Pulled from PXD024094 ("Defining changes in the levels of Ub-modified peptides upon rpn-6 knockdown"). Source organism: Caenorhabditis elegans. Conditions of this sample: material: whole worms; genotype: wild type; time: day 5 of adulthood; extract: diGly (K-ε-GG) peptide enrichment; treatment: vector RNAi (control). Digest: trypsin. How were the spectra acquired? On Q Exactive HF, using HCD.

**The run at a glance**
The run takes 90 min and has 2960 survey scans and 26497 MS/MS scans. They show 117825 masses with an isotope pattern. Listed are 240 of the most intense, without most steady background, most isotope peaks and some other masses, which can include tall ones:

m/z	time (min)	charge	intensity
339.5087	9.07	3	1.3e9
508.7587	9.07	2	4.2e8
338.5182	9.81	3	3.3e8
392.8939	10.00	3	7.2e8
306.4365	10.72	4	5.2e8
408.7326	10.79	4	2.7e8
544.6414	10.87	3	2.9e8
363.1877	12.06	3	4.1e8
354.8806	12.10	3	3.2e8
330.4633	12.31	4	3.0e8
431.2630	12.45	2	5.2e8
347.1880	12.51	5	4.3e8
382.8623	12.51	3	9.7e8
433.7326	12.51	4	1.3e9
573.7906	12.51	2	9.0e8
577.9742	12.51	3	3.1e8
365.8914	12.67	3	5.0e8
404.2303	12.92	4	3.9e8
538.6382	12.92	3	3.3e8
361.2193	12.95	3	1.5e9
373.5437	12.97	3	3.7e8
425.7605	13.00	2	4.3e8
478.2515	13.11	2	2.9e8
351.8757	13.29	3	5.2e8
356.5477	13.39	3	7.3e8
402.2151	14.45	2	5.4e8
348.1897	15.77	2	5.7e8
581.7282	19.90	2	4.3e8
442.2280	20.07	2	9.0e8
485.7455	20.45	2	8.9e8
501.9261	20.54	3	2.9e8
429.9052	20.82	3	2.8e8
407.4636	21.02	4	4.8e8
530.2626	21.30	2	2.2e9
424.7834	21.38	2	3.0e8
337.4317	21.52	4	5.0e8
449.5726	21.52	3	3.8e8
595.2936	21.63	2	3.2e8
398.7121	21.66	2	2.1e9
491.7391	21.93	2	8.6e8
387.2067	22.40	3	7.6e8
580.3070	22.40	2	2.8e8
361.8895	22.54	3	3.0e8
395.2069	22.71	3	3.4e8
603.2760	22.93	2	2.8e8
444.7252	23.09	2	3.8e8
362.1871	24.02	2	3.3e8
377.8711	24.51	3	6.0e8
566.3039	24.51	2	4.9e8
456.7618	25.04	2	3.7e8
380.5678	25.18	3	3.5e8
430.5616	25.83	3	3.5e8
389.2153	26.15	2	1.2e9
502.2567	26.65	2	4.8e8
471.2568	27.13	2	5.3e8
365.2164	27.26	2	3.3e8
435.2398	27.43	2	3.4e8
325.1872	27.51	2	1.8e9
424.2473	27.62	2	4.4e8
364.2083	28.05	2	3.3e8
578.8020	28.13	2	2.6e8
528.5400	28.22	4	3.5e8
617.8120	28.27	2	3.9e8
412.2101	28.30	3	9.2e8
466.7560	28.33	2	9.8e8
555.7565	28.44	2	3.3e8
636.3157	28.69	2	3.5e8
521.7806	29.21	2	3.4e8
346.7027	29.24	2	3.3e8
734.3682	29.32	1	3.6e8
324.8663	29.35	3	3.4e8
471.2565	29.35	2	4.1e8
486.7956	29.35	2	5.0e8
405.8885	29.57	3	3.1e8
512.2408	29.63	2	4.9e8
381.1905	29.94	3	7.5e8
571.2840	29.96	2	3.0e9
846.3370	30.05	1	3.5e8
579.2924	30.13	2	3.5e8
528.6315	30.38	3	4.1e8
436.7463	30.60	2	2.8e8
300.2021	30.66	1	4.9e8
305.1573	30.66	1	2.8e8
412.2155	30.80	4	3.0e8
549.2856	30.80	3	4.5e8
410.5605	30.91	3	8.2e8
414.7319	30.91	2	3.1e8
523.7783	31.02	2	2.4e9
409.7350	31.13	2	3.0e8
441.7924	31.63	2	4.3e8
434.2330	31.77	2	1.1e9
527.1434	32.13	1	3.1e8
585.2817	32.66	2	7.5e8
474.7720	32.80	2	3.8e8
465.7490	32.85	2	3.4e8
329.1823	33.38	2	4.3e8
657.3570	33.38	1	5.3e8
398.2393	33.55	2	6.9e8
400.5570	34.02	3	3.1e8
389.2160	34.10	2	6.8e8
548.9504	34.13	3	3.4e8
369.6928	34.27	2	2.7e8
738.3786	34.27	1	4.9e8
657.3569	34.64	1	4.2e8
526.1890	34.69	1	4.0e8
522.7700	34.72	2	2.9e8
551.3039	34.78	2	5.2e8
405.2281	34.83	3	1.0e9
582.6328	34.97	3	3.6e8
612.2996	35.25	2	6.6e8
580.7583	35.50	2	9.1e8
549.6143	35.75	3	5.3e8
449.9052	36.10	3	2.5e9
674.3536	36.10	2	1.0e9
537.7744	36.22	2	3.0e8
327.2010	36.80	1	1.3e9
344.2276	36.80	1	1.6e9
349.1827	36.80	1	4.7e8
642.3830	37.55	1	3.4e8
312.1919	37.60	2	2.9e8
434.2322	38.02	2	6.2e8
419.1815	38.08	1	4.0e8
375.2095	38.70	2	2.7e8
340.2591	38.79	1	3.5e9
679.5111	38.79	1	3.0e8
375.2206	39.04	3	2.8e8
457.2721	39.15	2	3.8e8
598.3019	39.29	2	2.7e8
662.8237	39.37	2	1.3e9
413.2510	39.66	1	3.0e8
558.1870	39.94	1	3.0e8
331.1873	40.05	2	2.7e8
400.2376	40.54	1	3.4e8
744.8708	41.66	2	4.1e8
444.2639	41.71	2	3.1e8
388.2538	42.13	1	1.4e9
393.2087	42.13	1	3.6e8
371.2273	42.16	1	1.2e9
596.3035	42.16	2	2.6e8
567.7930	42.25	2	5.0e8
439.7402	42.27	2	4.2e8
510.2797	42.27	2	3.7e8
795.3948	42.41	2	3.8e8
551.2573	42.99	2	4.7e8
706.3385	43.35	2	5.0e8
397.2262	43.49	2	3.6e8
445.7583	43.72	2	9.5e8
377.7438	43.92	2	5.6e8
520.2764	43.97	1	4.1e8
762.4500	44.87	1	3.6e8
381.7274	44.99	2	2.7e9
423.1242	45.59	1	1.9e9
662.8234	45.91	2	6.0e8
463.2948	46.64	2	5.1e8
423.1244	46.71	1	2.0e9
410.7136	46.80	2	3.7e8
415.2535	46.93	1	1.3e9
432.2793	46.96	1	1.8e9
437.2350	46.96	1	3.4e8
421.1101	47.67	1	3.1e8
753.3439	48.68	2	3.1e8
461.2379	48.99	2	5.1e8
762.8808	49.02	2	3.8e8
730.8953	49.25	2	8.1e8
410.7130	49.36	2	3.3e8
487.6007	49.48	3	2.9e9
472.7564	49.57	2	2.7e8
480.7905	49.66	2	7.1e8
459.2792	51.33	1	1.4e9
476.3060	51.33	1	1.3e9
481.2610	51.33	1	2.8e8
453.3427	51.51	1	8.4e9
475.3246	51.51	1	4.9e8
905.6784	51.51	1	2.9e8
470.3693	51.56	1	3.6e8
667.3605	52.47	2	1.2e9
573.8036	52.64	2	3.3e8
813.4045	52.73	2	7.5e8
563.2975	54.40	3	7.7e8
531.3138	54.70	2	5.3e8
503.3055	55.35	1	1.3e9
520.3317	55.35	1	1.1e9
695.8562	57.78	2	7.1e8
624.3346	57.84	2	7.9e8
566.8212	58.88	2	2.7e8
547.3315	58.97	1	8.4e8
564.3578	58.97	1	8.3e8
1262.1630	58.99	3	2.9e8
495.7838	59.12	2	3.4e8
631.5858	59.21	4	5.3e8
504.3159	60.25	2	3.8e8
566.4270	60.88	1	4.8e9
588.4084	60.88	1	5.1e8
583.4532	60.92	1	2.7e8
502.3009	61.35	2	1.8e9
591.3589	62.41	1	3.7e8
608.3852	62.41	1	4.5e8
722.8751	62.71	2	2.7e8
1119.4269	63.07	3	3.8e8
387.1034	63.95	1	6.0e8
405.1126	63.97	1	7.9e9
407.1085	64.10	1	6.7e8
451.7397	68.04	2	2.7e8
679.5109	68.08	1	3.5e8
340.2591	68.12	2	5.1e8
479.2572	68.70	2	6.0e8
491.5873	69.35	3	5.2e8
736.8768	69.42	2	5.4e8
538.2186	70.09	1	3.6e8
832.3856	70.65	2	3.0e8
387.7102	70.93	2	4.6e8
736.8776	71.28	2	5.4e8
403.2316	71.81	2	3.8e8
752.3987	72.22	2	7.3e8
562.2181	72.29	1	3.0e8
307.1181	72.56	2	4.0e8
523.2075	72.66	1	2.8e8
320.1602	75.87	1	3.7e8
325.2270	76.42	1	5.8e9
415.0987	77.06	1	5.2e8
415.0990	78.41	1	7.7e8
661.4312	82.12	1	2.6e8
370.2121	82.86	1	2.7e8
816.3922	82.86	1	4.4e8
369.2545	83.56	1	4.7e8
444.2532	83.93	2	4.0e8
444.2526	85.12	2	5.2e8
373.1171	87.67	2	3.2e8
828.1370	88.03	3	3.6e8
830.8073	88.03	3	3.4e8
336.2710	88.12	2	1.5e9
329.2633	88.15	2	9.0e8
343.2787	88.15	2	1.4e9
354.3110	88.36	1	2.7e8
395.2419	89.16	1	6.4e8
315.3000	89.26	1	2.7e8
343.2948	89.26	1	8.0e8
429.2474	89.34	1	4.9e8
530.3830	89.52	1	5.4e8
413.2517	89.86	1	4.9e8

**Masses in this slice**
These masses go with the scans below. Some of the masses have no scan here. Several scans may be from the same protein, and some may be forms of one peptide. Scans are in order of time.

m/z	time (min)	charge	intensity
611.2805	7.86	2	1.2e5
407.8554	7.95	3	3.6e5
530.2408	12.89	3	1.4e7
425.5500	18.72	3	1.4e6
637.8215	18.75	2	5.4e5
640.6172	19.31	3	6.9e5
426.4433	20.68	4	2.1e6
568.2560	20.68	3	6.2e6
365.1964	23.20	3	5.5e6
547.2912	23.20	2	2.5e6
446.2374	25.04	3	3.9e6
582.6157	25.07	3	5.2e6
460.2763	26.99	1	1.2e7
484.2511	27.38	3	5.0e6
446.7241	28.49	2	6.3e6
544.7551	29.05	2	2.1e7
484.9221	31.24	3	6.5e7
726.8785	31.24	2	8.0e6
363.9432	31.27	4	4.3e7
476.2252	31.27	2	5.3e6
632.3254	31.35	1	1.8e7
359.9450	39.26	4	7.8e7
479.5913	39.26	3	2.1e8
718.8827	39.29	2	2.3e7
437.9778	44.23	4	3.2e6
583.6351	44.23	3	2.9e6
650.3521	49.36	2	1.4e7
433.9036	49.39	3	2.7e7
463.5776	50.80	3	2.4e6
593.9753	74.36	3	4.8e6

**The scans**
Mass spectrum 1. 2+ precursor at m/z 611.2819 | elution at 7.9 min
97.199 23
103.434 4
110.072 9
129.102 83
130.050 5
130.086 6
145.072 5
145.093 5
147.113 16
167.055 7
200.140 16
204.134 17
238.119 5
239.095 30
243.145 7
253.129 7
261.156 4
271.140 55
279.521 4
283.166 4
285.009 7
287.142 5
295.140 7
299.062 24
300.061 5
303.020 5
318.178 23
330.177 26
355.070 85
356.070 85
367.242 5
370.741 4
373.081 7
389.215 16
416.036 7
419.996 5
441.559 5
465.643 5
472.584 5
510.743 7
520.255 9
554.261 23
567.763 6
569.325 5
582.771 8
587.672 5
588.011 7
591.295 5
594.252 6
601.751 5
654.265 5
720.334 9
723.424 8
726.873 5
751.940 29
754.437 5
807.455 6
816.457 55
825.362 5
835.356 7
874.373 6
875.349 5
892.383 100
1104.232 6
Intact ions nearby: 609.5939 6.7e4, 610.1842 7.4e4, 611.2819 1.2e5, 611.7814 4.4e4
Interpretation: SK(gg)GDEAMANGK (0.99)
Peak identities: 892.383 y9; 129.102 y1-18; 330.177 b2; 318.178 y3; 204.134 y2; 147.113 y1; 389.215 y4; 520.255 y5; 720.334 y7; 835.356 y8; 874.373 y9-18; 567.763 y10^2+; 130.086 y1-17; 591.295 y6; 875.349 y9-17

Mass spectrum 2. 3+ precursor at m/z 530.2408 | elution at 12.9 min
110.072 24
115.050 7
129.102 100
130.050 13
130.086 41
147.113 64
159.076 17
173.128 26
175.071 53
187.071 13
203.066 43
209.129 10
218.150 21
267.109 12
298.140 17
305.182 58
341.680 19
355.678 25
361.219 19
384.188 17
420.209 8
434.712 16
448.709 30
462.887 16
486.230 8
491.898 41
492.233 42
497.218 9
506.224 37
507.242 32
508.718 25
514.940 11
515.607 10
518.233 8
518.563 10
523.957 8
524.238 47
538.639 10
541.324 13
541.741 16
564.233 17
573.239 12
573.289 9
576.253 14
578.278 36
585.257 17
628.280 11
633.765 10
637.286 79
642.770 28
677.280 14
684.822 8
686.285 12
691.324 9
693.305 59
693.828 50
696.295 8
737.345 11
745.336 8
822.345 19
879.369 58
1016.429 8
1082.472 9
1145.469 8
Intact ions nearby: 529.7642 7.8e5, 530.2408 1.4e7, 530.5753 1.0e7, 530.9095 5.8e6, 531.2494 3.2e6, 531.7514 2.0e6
Interpretation: DSLKEHGEDASDSAK (0.99)
Peak identities: 129.102 y1-18; 637.286 y12^2+; 147.113 y1; 693.305 y7; 879.369 y9; 305.182 y3; 175.071 a2; 693.828 y13^2+; 524.238 precursor-18^3+; 203.066 b2; 492.233 y14^3+ M+1; 491.898 y14^3+; 130.086 y1-17; 506.224 b9^2+; 578.278 y6; 507.242 y5; 448.709 b8^2+; 642.770 b12^2+; 508.718 y10^2+; 355.678 b6^2+; 110.072 imm H; 218.150 y2; 822.345 y8; 384.188 b7^2+; 298.140 b3-18; 564.233 y11-18^2+; 585.257 b11^2+; 159.076 AS internal; 541.741 b10^2+; 462.887 y13^3+; 677.280 b13-18^2+; 576.253 b11-18^2+; 187.071 GE internal; 686.285 b13^2+; 267.109 EH internal; 573.239 y11^2+; 628.280 y12-18^2+; 737.345 y14^2+; 633.765 b12-18^2+; 1082.472 b10; 497.218 b9-18^2+; 573.289 b5; 684.822 y13-18^2+; 1145.469 y11; 1016.429 y10; 420.209 y4

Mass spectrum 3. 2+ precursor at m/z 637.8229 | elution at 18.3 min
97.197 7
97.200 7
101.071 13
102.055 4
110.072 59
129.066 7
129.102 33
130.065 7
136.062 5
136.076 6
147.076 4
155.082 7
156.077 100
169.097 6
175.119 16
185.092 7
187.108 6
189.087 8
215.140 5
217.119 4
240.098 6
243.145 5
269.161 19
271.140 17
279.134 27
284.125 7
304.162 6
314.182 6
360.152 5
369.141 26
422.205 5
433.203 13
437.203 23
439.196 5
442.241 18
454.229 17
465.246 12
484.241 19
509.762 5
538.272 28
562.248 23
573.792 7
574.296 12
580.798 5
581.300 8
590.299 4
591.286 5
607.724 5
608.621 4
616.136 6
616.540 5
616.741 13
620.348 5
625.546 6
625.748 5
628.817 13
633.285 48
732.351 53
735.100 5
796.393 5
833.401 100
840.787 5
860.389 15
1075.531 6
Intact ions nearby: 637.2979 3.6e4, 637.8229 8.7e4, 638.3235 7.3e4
Interpretation: GAAK(gg)TVAEEER (0.99)
Peak identities: 833.401 y7; 732.351 y6; 633.285 y5; 538.272 y8^2+; 562.248 y4; 442.241 b4; 175.119 y1; 433.203 y3; 101.071 a2; 628.817 precursor-18^2+; 129.066 b2; 573.792 y9^2+; 304.162 y2; 1075.531 y8; 102.055 imm E

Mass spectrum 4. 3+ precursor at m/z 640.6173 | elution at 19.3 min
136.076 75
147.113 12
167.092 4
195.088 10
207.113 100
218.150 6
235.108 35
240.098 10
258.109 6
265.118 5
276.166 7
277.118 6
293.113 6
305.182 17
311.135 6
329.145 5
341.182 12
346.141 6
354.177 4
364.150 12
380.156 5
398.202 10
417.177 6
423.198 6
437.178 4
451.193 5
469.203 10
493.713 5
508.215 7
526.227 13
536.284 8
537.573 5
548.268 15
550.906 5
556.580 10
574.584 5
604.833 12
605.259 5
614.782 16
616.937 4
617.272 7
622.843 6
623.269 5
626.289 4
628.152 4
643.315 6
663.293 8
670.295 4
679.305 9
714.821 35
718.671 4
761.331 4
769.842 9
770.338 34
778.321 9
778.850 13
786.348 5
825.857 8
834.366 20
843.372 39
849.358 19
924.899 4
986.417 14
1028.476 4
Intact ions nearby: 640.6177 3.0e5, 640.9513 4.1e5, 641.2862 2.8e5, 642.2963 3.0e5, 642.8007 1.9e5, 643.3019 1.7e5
Interpretation: AYEQAEK(gg)HADDGADSAK (0.99)
Peak identities: 207.113 a2; 136.076 imm Y; 843.372 y15^2+; 235.108 b2; 714.821 y13^2+; 770.338 y14-17^2+; 834.366 y15-18^2+; 849.358 y9; 305.182 y3; 614.782 y11^2+; 548.268 y6; 986.417 y10; 778.850 y14^2+; 147.113 y1; 364.150 b3; 240.098 EQ-18 internal; 679.305 y12^2+; 769.842 y14-18^2+; 778.321 y8; 663.293 y7; 617.272 y16^3+ M+1; 311.135 EQA-18 internal; 258.109 EQ internal; 218.150 y2; 293.113 YE internal; 346.141 b3-18; 493.713 y10^2+; 265.118 YE-28 internal; 329.145 EQA internal; 670.295 y12-18^2+; 924.899 y16^2+; 616.937 y16^3+

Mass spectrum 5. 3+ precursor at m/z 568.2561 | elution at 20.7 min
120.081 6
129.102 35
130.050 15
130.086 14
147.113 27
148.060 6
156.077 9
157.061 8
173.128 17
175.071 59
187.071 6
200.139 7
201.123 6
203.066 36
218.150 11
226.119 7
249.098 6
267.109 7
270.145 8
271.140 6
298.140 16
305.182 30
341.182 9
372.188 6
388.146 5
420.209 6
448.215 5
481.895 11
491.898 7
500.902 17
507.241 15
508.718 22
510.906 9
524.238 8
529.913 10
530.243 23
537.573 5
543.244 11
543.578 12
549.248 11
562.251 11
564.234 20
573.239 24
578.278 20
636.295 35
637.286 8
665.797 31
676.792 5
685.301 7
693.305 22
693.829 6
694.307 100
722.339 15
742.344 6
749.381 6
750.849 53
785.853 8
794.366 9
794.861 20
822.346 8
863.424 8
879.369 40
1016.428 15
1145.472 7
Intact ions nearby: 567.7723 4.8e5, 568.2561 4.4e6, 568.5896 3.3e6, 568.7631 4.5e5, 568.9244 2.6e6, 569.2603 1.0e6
Compared with scan 2, the neutral mass is about 114.05 Da heavier. Shared peaks include scan 2's y6, y7, y8, y9, y10, y10^2+, y11 and y11^2+. Moved by the same mass, divided by the ion's charge: scan 2's y12^2+ to 694.307, y13^2+ to 750.849, y13^3+ to 500.902, y14^2+ to 794.366, y14^3+ to 529.913.
Interpretation: DSLK(gg)EHGEDASDSAK (0.99)
Peak identities: 694.307 y12^2+; 175.071 a2; 750.849 y13^2+; 879.369 y9; 203.066 b2; 129.102 y1-18; 305.182 y3; 147.113 y1; 573.239 y11^2+; 693.305 y7; 508.718 y10^2+; 578.278 y6; 564.234 y11-18^2+; 500.902 y13^3+; 298.140 b3-18; 1016.428 y10; 507.241 y5; 130.086 y1-17; 562.251 precursor-18^3+; 218.150 y2; 529.913 y14^3+; 794.366 y14^2+; 822.346 y8; 785.853 y14-17^2+; 1145.472 y11; 685.301 y12-18^2+; 200.139 y2-18; 267.109 EH internal; 201.123 y2-17; 372.188 K(gg)E internal; 249.098 EH-18 internal; 420.209 y4; 187.071 GE internal

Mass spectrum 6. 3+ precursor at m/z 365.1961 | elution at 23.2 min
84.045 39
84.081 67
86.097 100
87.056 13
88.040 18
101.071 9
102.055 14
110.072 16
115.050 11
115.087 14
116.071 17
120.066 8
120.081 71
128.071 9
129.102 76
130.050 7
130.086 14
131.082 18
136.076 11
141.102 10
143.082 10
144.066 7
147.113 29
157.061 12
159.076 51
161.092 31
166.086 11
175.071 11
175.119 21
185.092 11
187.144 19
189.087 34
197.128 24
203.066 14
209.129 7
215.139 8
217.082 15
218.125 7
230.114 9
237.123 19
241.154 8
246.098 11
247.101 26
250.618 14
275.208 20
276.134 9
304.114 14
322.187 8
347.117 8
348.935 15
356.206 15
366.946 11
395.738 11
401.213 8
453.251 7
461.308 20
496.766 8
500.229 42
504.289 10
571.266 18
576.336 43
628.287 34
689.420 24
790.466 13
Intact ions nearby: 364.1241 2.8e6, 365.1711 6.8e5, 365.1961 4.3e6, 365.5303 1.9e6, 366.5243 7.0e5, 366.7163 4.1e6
Interpretation: TSDTLDSVKK (0.99)
Peak identities: 86.097 imm L/I; 129.102 y1-18; 84.081 imm K-17; 576.336 y5; 189.087 b2; 161.092 a2; 147.113 y1; 689.420 y6; 275.208 y2; 461.308 y4; 88.040 imm D; 130.086 y1-17; 304.114 b3; 790.466 y7; 395.738 y7^2+; 496.766 y9^2+; 453.251 y8^2+

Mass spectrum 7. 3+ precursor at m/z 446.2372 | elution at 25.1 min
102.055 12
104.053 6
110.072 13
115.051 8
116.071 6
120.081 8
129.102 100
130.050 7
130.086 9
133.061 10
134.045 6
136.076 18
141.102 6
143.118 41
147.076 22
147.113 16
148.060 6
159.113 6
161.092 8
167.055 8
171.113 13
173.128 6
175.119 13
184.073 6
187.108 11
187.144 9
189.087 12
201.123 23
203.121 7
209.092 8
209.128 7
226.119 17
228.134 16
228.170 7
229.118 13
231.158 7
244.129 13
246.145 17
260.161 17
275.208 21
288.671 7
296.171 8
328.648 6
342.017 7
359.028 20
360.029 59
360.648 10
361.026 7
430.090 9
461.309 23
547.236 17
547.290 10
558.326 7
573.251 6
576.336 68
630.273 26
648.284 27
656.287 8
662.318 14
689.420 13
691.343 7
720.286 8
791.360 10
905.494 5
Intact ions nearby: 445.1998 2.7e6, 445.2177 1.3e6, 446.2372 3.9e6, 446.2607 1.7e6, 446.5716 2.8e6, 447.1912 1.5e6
Against scan 6, the neutral mass is about 243.12 Da heavier. The peaks in common include that scan's y1, y2, y4, y5 and y6. Moved by the same mass: that scan's b3 to 547.236 (b5 here).
Interpretation: DKTSDTLDSVKK (0.99)
Peak identities: 129.102 y1-18; 576.336 y5; 648.284 b6; 630.273 b6-18; 461.309 y4; 275.208 y2; 226.119 b2-18; 547.236 b5; 147.113 y1; 689.420 y6; 244.129 b2; 547.290 y10^2+; 130.086 y1-17; 288.671 y5^2+; 231.158 y4^2+; 558.326 y5-18; 905.494 y8

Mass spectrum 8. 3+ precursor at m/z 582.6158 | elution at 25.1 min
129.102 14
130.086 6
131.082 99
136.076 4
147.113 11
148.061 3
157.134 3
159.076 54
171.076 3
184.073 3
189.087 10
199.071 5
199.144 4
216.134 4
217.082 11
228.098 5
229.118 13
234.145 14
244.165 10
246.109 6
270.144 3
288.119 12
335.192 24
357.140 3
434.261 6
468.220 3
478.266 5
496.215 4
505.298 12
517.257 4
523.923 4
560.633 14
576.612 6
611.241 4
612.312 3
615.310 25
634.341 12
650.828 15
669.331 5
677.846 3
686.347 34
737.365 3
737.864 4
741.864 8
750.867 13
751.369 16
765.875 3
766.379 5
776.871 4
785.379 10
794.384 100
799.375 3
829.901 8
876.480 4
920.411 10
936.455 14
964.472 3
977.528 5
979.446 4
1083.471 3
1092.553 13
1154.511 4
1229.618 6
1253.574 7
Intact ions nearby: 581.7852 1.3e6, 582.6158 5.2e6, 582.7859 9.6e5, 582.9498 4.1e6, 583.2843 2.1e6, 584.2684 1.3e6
Interpretation: SASEAAHDTK(gg)EAVTSK (0.99)
Peak identities: 794.384 y14^2+; 131.082 a2; 159.076 b2; 686.347 y12^2+; 615.310 y10^2+; 335.192 y3; 751.369 y13^2+ M+1; 650.828 y11^2+; 129.102 y1-18; 234.145 y2; 750.867 y13^2+; 1092.553 y9; 288.119 ASE internal; 634.341 y6; 505.298 y5; 147.113 y1; 217.082 SE internal; 189.087 TS internal; 785.379 y14-18^2+; 741.864 y13-18^2+; 829.901 y15^2+; 434.261 y4; 246.109 b3; 576.612 precursor-18^3+; 130.086 y1-17; 1229.618 y10; 977.528 y8; 228.098 b3-18; 199.071 SE-18 internal; 876.480 y7; 216.134 y2-18; 357.140 b4-18; 171.076 TS-18 internal

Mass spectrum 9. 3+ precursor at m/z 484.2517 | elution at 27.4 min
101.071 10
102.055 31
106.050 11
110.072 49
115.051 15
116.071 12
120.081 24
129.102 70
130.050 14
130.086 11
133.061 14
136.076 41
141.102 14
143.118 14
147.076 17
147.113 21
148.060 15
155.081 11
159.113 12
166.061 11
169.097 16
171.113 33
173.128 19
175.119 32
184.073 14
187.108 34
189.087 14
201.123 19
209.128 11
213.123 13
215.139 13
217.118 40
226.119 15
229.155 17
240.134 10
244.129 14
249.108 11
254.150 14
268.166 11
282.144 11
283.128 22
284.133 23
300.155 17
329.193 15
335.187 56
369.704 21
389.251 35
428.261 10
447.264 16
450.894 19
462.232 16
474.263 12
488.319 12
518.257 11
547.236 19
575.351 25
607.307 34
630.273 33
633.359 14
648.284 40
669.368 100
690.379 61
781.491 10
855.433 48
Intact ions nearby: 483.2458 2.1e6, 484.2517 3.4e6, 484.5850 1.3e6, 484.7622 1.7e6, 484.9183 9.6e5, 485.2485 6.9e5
Against scan 7, the neutral mass is about 114.04 Da heavier. Recurring here: scan 7's b2, b5, b6 and y1. Shifted by that mass: that scan's y2 to 389.251, y4 to 575.351, y5 to 690.379.
Interpretation: DKTSDTLDSVK(gg)K (0.99)
Peak identities: 129.102 y1-18; 690.379 y5; 648.284 b6; 389.251 y2; 630.273 b6-18; 575.351 y4; 147.113 y1; 547.236 b5; 226.119 b2-18; 244.129 b2; 488.319 y3; 130.086 y1-17

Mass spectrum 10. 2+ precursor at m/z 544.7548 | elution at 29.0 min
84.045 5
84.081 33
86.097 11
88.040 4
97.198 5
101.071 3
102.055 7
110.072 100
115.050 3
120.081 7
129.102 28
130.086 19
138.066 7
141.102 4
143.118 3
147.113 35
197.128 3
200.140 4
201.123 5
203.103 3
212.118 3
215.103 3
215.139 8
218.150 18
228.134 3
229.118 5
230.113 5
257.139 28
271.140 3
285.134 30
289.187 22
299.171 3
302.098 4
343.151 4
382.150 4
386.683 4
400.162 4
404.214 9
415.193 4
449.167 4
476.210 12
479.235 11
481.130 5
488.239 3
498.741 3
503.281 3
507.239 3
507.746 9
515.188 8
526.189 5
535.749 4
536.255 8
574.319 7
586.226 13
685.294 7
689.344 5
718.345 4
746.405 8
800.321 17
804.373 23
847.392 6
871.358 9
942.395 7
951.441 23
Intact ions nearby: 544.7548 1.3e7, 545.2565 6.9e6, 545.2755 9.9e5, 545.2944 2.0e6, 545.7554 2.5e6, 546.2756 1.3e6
Interpretation: HFDDAVDAAK (0.99)
Peak identities: 110.072 imm H; 147.113 y1; 84.081 imm K-17; 285.134 b2; 257.139 a2; 129.102 y1-18; 951.441 y9; 804.373 y8; 289.187 y3; 130.086 y1-17; 218.150 y2; 800.321 b7; 586.226 b5; 871.358 b8; 404.214 y4; 515.188 b4; 685.294 b6; 942.395 b9; 120.081 imm F; 574.319 y6; 201.123 y2-17; 689.344 y7; 200.140 y2-18; 343.151 b6^2+; 302.098 DDA internal; 382.150 b3-18; 535.749 precursor-18^2+; 88.040 imm D; 400.162 b3; 449.167 FDDA internal; 215.103 VD internal; 503.281 y5

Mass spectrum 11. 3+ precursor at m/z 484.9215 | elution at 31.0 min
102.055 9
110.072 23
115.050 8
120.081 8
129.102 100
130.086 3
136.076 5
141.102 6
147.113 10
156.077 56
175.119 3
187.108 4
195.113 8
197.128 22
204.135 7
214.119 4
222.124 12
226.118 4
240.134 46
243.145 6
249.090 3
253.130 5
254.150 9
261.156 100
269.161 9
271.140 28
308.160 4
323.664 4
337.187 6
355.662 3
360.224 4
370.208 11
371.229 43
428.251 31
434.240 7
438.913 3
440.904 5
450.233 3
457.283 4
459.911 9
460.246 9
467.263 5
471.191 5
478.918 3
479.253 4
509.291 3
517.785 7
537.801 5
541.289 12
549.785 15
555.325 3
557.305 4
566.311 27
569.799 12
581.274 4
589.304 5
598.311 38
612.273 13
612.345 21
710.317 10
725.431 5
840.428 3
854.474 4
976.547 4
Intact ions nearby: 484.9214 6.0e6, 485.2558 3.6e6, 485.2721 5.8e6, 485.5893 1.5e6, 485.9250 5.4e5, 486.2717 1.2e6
Interpretation: EKPPM(ox)ELK(gg)TLH (0.90) / EKPP(ox)MELK(gg)TLH (0.05)
Peak identities, assuming the first: 156.077 y1; 240.134 b2-18; 598.311 y9^2+; 566.311 y9-64^2+; 110.072 imm H; 612.345 y4; 549.785 y8^2+; 370.208 y3; 710.317 b6-18; 269.161 y2; 102.055 a1; 434.240 b4-18; 517.785 y8-64^2+; 337.187 b3-18; 471.191 PPM(ox)E internal; 589.304 y9-18^2+; 725.431 y5; 581.274 b5-18; 479.253 precursor-18^3+ M+1; 854.474 y6; 478.918 precursor-18^3+; 355.662 b6-18^2+

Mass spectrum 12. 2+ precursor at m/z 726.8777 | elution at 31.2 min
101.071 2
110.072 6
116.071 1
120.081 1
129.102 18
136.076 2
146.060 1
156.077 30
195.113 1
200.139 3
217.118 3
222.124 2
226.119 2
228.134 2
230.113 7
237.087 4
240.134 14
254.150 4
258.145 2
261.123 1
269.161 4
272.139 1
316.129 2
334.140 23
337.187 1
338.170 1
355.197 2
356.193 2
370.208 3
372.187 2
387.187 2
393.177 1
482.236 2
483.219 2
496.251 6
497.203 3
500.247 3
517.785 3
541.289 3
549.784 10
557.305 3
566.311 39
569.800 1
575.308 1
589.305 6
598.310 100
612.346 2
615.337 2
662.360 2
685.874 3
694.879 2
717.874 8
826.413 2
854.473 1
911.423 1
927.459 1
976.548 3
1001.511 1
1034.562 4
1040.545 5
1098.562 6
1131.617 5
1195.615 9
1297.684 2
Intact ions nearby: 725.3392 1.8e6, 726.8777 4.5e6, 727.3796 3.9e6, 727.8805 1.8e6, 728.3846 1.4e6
The same neutral mass as scan 11, at another charge and at about the same time. Shared peaks include scan 11's y1, y2, y3, y4, y6, y8^2+ and y9^2+.
Interpretation: EKPPM(ox)ELK(gg)TLH (0.98)
Peak identities: 598.310 y9^2+; 566.311 y9-64^2+; 156.077 y1; 240.134 b2-18; 549.784 y8^2+; 1195.615 y9; 717.874 precursor-18^2+; 1098.562 y8; 589.305 y9-18^2+; 110.072 imm H; 1131.617 y9-64; 269.161 y2; 1034.562 y8-64; 517.785 y8-64^2+; 370.208 y3; 694.879 precursor-64^2+; 826.413 PPM(ox)ELK(gg) internal; 355.197 b3; 662.360 y10^2+; 612.346 y4; 1297.684 b10; 258.145 b2; 854.473 y6; 338.170 b3-17; 337.187 b3-18; 1001.511 y7; 195.113 PP internal

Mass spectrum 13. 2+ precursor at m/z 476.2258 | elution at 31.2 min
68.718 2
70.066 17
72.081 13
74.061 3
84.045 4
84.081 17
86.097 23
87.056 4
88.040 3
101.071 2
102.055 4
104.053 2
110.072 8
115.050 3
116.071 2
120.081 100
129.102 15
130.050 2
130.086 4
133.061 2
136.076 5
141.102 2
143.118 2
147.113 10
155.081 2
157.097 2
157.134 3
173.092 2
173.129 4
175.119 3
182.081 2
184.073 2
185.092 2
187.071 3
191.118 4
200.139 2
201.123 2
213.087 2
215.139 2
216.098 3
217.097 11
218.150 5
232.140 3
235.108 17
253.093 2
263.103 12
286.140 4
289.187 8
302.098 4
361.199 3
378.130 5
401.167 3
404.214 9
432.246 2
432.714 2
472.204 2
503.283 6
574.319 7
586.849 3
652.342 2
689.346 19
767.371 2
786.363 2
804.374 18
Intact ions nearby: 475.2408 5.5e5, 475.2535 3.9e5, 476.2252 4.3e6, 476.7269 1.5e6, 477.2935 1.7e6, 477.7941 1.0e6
Against scan 10, this peptide measures about 137.06 Da lighter. Recurring here: that scan's y1, y2, y3, y4, y5, y6, y7 and y8. Shifted by that mass: that scan's b3 to 263.103 (b2 here), b4 to 378.130 (b3 here).
Interpretation: FDDAVDAAK (0.99)
Peak identities: 120.081 imm F; 689.346 y7; 804.374 y8; 84.081 imm K-17; 235.108 a2; 129.102 y1-18; 72.081 imm V; 263.103 b2; 147.113 y1; 404.214 y4; 289.187 y3; 574.319 y6; 503.283 y5; 218.150 y2; 378.130 b3; 130.086 y1-17; 302.098 DDA internal; 286.140 DAV internal; 187.071 DA internal; 88.040 imm D; 401.167 DDAV internal; 201.123 y2-17; 200.139 y2-18; 786.363 y8-18

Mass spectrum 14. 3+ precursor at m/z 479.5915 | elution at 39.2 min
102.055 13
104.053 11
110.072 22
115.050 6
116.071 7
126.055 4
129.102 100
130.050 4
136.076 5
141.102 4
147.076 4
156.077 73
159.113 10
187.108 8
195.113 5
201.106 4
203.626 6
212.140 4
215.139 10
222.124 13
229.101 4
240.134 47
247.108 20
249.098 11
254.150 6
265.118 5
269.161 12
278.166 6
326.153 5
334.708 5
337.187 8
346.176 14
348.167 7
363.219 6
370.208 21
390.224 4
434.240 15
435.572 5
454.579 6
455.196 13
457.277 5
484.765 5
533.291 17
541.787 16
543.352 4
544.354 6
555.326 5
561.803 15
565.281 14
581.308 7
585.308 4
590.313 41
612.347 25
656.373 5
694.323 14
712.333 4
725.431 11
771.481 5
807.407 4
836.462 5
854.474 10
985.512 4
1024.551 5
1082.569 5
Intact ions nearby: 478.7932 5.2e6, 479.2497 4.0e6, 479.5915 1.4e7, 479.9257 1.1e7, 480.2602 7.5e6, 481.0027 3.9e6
Compared with scan 12, the neutral mass is about 15.99 Da lighter. Recurring here: scan 12's y1, y2, y3, y4 and y6. Moved by the same mass, divided by the ion's charge: that scan's y7 to 985.512, y8 to 1082.569, y8^2+ to 541.787, y9^2+ to 590.313.
Interpretation: EKPPMELK(gg)TLH (0.99)
Peak identities: 156.077 y1; 240.134 b2-18; 590.313 y9^2+; 612.347 y4; 110.072 imm H; 370.208 y3; 541.787 y8^2+; 434.240 b4-18; 694.323 b6-18; 565.281 b5-18; 102.055 a1; 455.196 PPME internal; 269.161 y2; 104.053 imm M; 725.431 y5; 215.139 TL internal; 854.474 y6; 337.187 b3-18; 581.308 y9-18^2+; 363.219 y5^2+; 457.277 LK(gg)T internal; 1082.569 y8; 836.462 y6-18; 326.153 PPM internal; 195.113 PP internal; 712.333 b6; 201.106 PM-28 internal; 985.512 y7; 807.407 b7-18; 229.101 PM internal

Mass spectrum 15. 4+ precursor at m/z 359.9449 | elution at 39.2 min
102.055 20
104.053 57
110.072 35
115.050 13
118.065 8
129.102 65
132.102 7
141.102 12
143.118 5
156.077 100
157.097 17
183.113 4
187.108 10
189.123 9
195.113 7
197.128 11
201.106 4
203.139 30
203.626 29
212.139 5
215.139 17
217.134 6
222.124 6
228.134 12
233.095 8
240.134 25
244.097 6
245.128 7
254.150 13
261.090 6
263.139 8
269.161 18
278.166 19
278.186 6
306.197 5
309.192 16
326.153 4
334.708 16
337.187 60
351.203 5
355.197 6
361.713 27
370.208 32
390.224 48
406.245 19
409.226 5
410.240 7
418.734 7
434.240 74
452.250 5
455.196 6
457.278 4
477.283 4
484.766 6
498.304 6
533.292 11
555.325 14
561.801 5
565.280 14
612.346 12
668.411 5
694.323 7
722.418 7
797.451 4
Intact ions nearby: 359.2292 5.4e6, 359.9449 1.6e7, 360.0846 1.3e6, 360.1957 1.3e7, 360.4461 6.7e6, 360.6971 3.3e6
The same neutral mass as scan 14, in a different charge state and at about the same time. Shared peaks include that scan's y1, y2, y3 and y4.
Interpretation: EKPPMELK(gg)TLH (0.98)
Peak identities: 156.077 y1; 434.240 b4-18; 337.187 b3-18; 104.053 imm M; 110.072 imm H; 370.208 y3; 240.134 b2-18; 102.055 a1; 269.161 y2; 215.139 TL internal; 565.280 b5-18; 612.346 y4; 197.128 TL-18 internal; 233.095 ME-28 internal; 195.113 PP internal; 694.323 b6-18; 418.734 y6-18^2+; 261.090 ME internal; 455.196 PPME internal; 355.197 b3; 452.250 b4; 457.278 LK(gg)T internal; 326.153 PPM internal

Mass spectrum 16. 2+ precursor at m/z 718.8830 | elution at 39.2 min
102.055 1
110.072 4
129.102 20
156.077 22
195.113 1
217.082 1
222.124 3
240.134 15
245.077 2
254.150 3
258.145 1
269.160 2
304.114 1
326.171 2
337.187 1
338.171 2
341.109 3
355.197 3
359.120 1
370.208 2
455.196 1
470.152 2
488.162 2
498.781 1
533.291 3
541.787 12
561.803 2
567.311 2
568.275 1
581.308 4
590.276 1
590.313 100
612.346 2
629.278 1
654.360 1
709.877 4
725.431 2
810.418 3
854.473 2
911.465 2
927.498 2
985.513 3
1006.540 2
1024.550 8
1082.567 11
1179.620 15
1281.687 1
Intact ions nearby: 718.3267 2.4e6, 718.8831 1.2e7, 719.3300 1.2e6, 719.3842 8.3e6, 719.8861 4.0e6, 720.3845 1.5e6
The same neutral mass as scan 15, at another charge and at about the same time. Shared peaks include that scan's b3, y1, y2, y3 and y4.
Interpretation: EKPPMELK(gg)TLH (0.99)
Peak identities: 590.313 y9^2+; 156.077 y1; 1179.620 y9; 240.134 b2-18; 541.787 y8^2+; 1082.567 y8; 581.308 y9-18^2+; 110.072 imm H; 709.877 precursor-18^2+; 985.513 y7; 810.418 PPMELK(gg) internal; 355.197 b3; 725.431 y5; 269.160 y2; 854.473 y6; 612.346 y4; 370.208 y3; 338.171 b3-17; 654.360 y10^2+; 455.196 PPME internal; 258.145 b2; 195.113 PP internal; 337.187 b3-18; 1281.687 b10; 102.055 a1

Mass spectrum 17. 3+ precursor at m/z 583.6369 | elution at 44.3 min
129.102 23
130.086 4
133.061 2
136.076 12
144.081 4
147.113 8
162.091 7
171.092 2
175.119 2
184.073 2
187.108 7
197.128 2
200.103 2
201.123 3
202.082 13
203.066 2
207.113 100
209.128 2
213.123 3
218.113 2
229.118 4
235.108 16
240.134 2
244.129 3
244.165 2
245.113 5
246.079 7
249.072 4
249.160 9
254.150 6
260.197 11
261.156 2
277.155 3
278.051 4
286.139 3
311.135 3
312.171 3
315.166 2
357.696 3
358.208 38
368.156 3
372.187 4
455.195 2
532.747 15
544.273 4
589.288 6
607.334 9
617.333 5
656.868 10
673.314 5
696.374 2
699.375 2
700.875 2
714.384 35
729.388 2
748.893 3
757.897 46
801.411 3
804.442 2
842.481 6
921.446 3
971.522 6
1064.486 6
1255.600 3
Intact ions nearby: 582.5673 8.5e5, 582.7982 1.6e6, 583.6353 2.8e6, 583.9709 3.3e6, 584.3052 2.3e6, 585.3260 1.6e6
Interpretation: SFSDVK(gg)EKPPMELK (0.99)
Peak identities: 207.113 a2; 757.897 y12^2+; 714.384 y6; 129.102 y1-18; 235.108 b2; 260.197 y2; 656.868 y10^2+; 607.334 y9^2+; 147.113 y1; 971.522 y8; 842.481 y7; 617.333 y5; 130.086 y1-17; 372.187 K(gg)E internal; 544.273 SDVK(gg) internal; 357.696 y6^2+; 748.893 y12-18^2+; 455.195 PPME internal; 696.374 y6-18; 203.066 SD internal

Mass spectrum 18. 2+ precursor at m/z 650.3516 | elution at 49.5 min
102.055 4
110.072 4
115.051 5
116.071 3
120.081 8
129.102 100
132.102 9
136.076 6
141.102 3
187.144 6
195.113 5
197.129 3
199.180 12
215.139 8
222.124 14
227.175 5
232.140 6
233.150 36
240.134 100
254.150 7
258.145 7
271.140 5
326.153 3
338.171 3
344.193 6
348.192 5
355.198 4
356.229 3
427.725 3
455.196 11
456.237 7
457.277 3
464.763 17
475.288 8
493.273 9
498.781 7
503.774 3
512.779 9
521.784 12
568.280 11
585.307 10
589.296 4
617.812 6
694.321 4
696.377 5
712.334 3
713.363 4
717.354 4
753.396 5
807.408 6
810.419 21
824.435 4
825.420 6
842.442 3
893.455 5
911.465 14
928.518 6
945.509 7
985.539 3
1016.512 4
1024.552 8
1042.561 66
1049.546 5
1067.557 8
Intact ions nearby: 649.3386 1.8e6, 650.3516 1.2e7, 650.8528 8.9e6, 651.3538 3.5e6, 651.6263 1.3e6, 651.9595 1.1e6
Relative to scan 15, this peptide measures about 137.06 Da lighter. Shared peaks include that scan's b3. Shifted by that mass: that scan's y2 to 132.102 (y1 here), y3 to 233.150 (y2 here), y4 to 475.288 (y3 here).
Interpretation: EKPPMELK(gg)TL (0.99)
Peak identities: 240.134 b2-18; 1042.561 y8; 233.150 y2; 810.419 PPMELK(gg) internal; 521.784 y8^2+; 568.280 PPMEL internal; 455.196 PPME internal; 132.102 y1; 512.779 y8-18^2+; 475.288 y3; 215.139 y2-18; 1024.552 y8-18; 1067.557 b8; 945.509 y7; 258.145 b2; 807.408 b7-18; 344.193 K(gg)T internal; 825.420 b7; 1049.546 b8-18; 195.113 PP internal; 102.055 a1; 713.363 PMELK(gg) internal; 355.198 b3; 694.321 b6-18; 338.171 b3-17; 356.229 LK(gg) internal; 457.277 y3-18; 712.334 b6; 326.153 PPM internal

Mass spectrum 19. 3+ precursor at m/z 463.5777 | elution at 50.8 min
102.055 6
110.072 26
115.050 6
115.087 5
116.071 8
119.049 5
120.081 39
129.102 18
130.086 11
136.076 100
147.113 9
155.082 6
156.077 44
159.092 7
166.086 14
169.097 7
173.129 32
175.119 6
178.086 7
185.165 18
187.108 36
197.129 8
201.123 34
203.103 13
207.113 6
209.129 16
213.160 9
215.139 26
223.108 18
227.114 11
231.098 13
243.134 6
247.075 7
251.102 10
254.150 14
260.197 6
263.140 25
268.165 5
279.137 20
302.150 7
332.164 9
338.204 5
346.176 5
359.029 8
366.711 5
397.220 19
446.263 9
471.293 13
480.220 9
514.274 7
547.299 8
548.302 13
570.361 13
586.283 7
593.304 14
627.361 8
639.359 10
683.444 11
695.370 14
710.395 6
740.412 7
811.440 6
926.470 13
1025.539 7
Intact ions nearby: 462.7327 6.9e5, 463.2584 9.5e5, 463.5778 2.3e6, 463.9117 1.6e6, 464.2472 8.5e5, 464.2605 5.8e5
Interpretation: YSIVDTAK(gg)GIAH (0.99)
Peak identities: 136.076 imm Y; 156.077 y1; 110.072 imm H; 397.220 y4; 223.108 a2; 926.470 y8; 227.114 y2; 251.102 b2; 639.359 y5; 1025.539 y9; 811.440 y7; 710.395 y6; 346.176 b3-18

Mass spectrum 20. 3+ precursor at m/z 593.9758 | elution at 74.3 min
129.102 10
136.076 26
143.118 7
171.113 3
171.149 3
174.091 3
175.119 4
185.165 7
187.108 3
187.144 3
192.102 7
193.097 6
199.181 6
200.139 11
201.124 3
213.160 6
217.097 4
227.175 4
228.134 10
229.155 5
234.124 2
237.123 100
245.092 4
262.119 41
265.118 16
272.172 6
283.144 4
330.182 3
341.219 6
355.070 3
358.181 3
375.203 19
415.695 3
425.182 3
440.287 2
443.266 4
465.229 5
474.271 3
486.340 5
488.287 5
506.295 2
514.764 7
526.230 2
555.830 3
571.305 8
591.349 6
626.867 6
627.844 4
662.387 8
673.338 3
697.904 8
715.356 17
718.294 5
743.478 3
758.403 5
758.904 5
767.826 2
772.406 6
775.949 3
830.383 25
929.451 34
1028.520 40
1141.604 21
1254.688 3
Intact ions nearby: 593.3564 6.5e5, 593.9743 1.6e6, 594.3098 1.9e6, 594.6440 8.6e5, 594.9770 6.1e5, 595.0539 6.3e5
Interpretation: TYFNIIVVDSC(nem)KPR (0.99)
Peak identities: 237.123 a2; 262.119 FN internal; 1028.520 y8; 929.451 y7; 136.076 imm Y; 830.383 y6; 1141.604 y9; 375.203 FNI internal; 715.356 y5; 265.118 b2; 200.139 NI-28 internal; 228.134 NI internal; 571.305 y9^2+; 185.165 IV-28 internal; 514.764 y8^2+; 213.160 IV internal; 341.219 NII internal; 199.181 II-28 internal; 272.172 y2; 465.229 y7^2+; 758.904 y12^2+ M+1; 758.403 y12^2+; 488.287 FNII internal; 227.175 II internal; 175.119 y1; 627.844 y10^2+; 425.182 YFN internal; 1254.688 y10; 358.181 y5^2+; 415.695 y6^2+; 234.124 FN-28 internal; 440.287 NIIV internal; 526.230 b4

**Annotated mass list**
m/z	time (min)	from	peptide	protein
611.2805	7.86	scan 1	SK(gg)GDEAMANGK	mca-3
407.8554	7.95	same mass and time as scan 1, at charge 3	SK(gg)GDEAMANGK	mca-3
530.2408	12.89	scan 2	DSLKEHGEDASDSAK	lea-1
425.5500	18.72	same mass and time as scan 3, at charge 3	GAAK(gg)TVAEEER	mca-3
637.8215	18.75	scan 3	GAAK(gg)TVAEEER	mca-3
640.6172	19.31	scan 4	AYEQAEK(gg)HADDGADSAK	lea-1
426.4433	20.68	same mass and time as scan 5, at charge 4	DSLK(gg)EHGEDASDSAK	lea-1
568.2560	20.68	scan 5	DSLK(gg)EHGEDASDSAK	lea-1
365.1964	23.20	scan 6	TSDTLDSVKK	lea-1
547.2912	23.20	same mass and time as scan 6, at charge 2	TSDTLDSVKK	lea-1
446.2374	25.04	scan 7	DKTSDTLDSVKK	lea-1
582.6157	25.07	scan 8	SASEAAHDTK(gg)EAVTSK	lea-1
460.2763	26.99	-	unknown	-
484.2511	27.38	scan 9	DKTSDTLDSVK(gg)K	lea-1
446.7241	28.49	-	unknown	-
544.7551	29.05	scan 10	HFDDAVDAAK	lea-1
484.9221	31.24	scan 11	EKPPM(ox)ELK(gg)TLH (site uncertain)	RING-type domain-containing protein (Q9U5C1)
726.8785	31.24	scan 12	EKPPM(ox)ELK(gg)TLH	RING-type domain-containing protein (Q9U5C1)
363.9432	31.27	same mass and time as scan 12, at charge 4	EKPPM(ox)ELK(gg)TLH	RING-type domain-containing protein (Q9U5C1)
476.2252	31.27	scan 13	FDDAVDAAK	lea-1
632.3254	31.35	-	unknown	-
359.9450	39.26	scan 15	EKPPMELK(gg)TLH	RING-type domain-containing protein (Q9U5C1)
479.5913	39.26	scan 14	EKPPMELK(gg)TLH	RING-type domain-containing protein (Q9U5C1)
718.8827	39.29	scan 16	EKPPMELK(gg)TLH	RING-type domain-containing protein (Q9U5C1)
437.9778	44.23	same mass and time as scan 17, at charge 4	SFSDVK(gg)EKPPMELK	RING-type domain-containing protein (Q9U5C1)
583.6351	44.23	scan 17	SFSDVK(gg)EKPPMELK	RING-type domain-containing protein (Q9U5C1)
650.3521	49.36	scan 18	EKPPMELK(gg)TL	RING-type domain-containing protein (Q9U5C1)
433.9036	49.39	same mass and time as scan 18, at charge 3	EKPPMELK(gg)TL	RING-type domain-containing protein (Q9U5C1)
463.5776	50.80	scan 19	YSIVDTAK(gg)GIAH	lea-1
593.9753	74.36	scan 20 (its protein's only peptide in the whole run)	TYFNIIVVDSC(nem)KPR	ntfc-1 (rests on one peptide)

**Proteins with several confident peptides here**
- Scans 1 and 3: 2 peptides of Calcium-transporting ATPase (mca-3, B7CED8). These scans cover residues 262-272 and 330-340 of its 1170 residues.
- Scans 2, 4, 5, 6, 7, 8, 9, 10, 13 and 19: 8 peptides of Plant Late Embryo Abundant (LEA) related (lea-1, H2FLL1). These scans cover residues 860-869, 877-888, 933-949, 975-989, 1182-1193 and 1256-1271 of its 1397 residues.
- Scans 11, 12, 14, 15, 16, 17 and 18: 3 peptides of RING-type domain-containing protein (CELE_F43C11.7, Q9U5C1). These scans cover residues 267-283 of its 295 residues.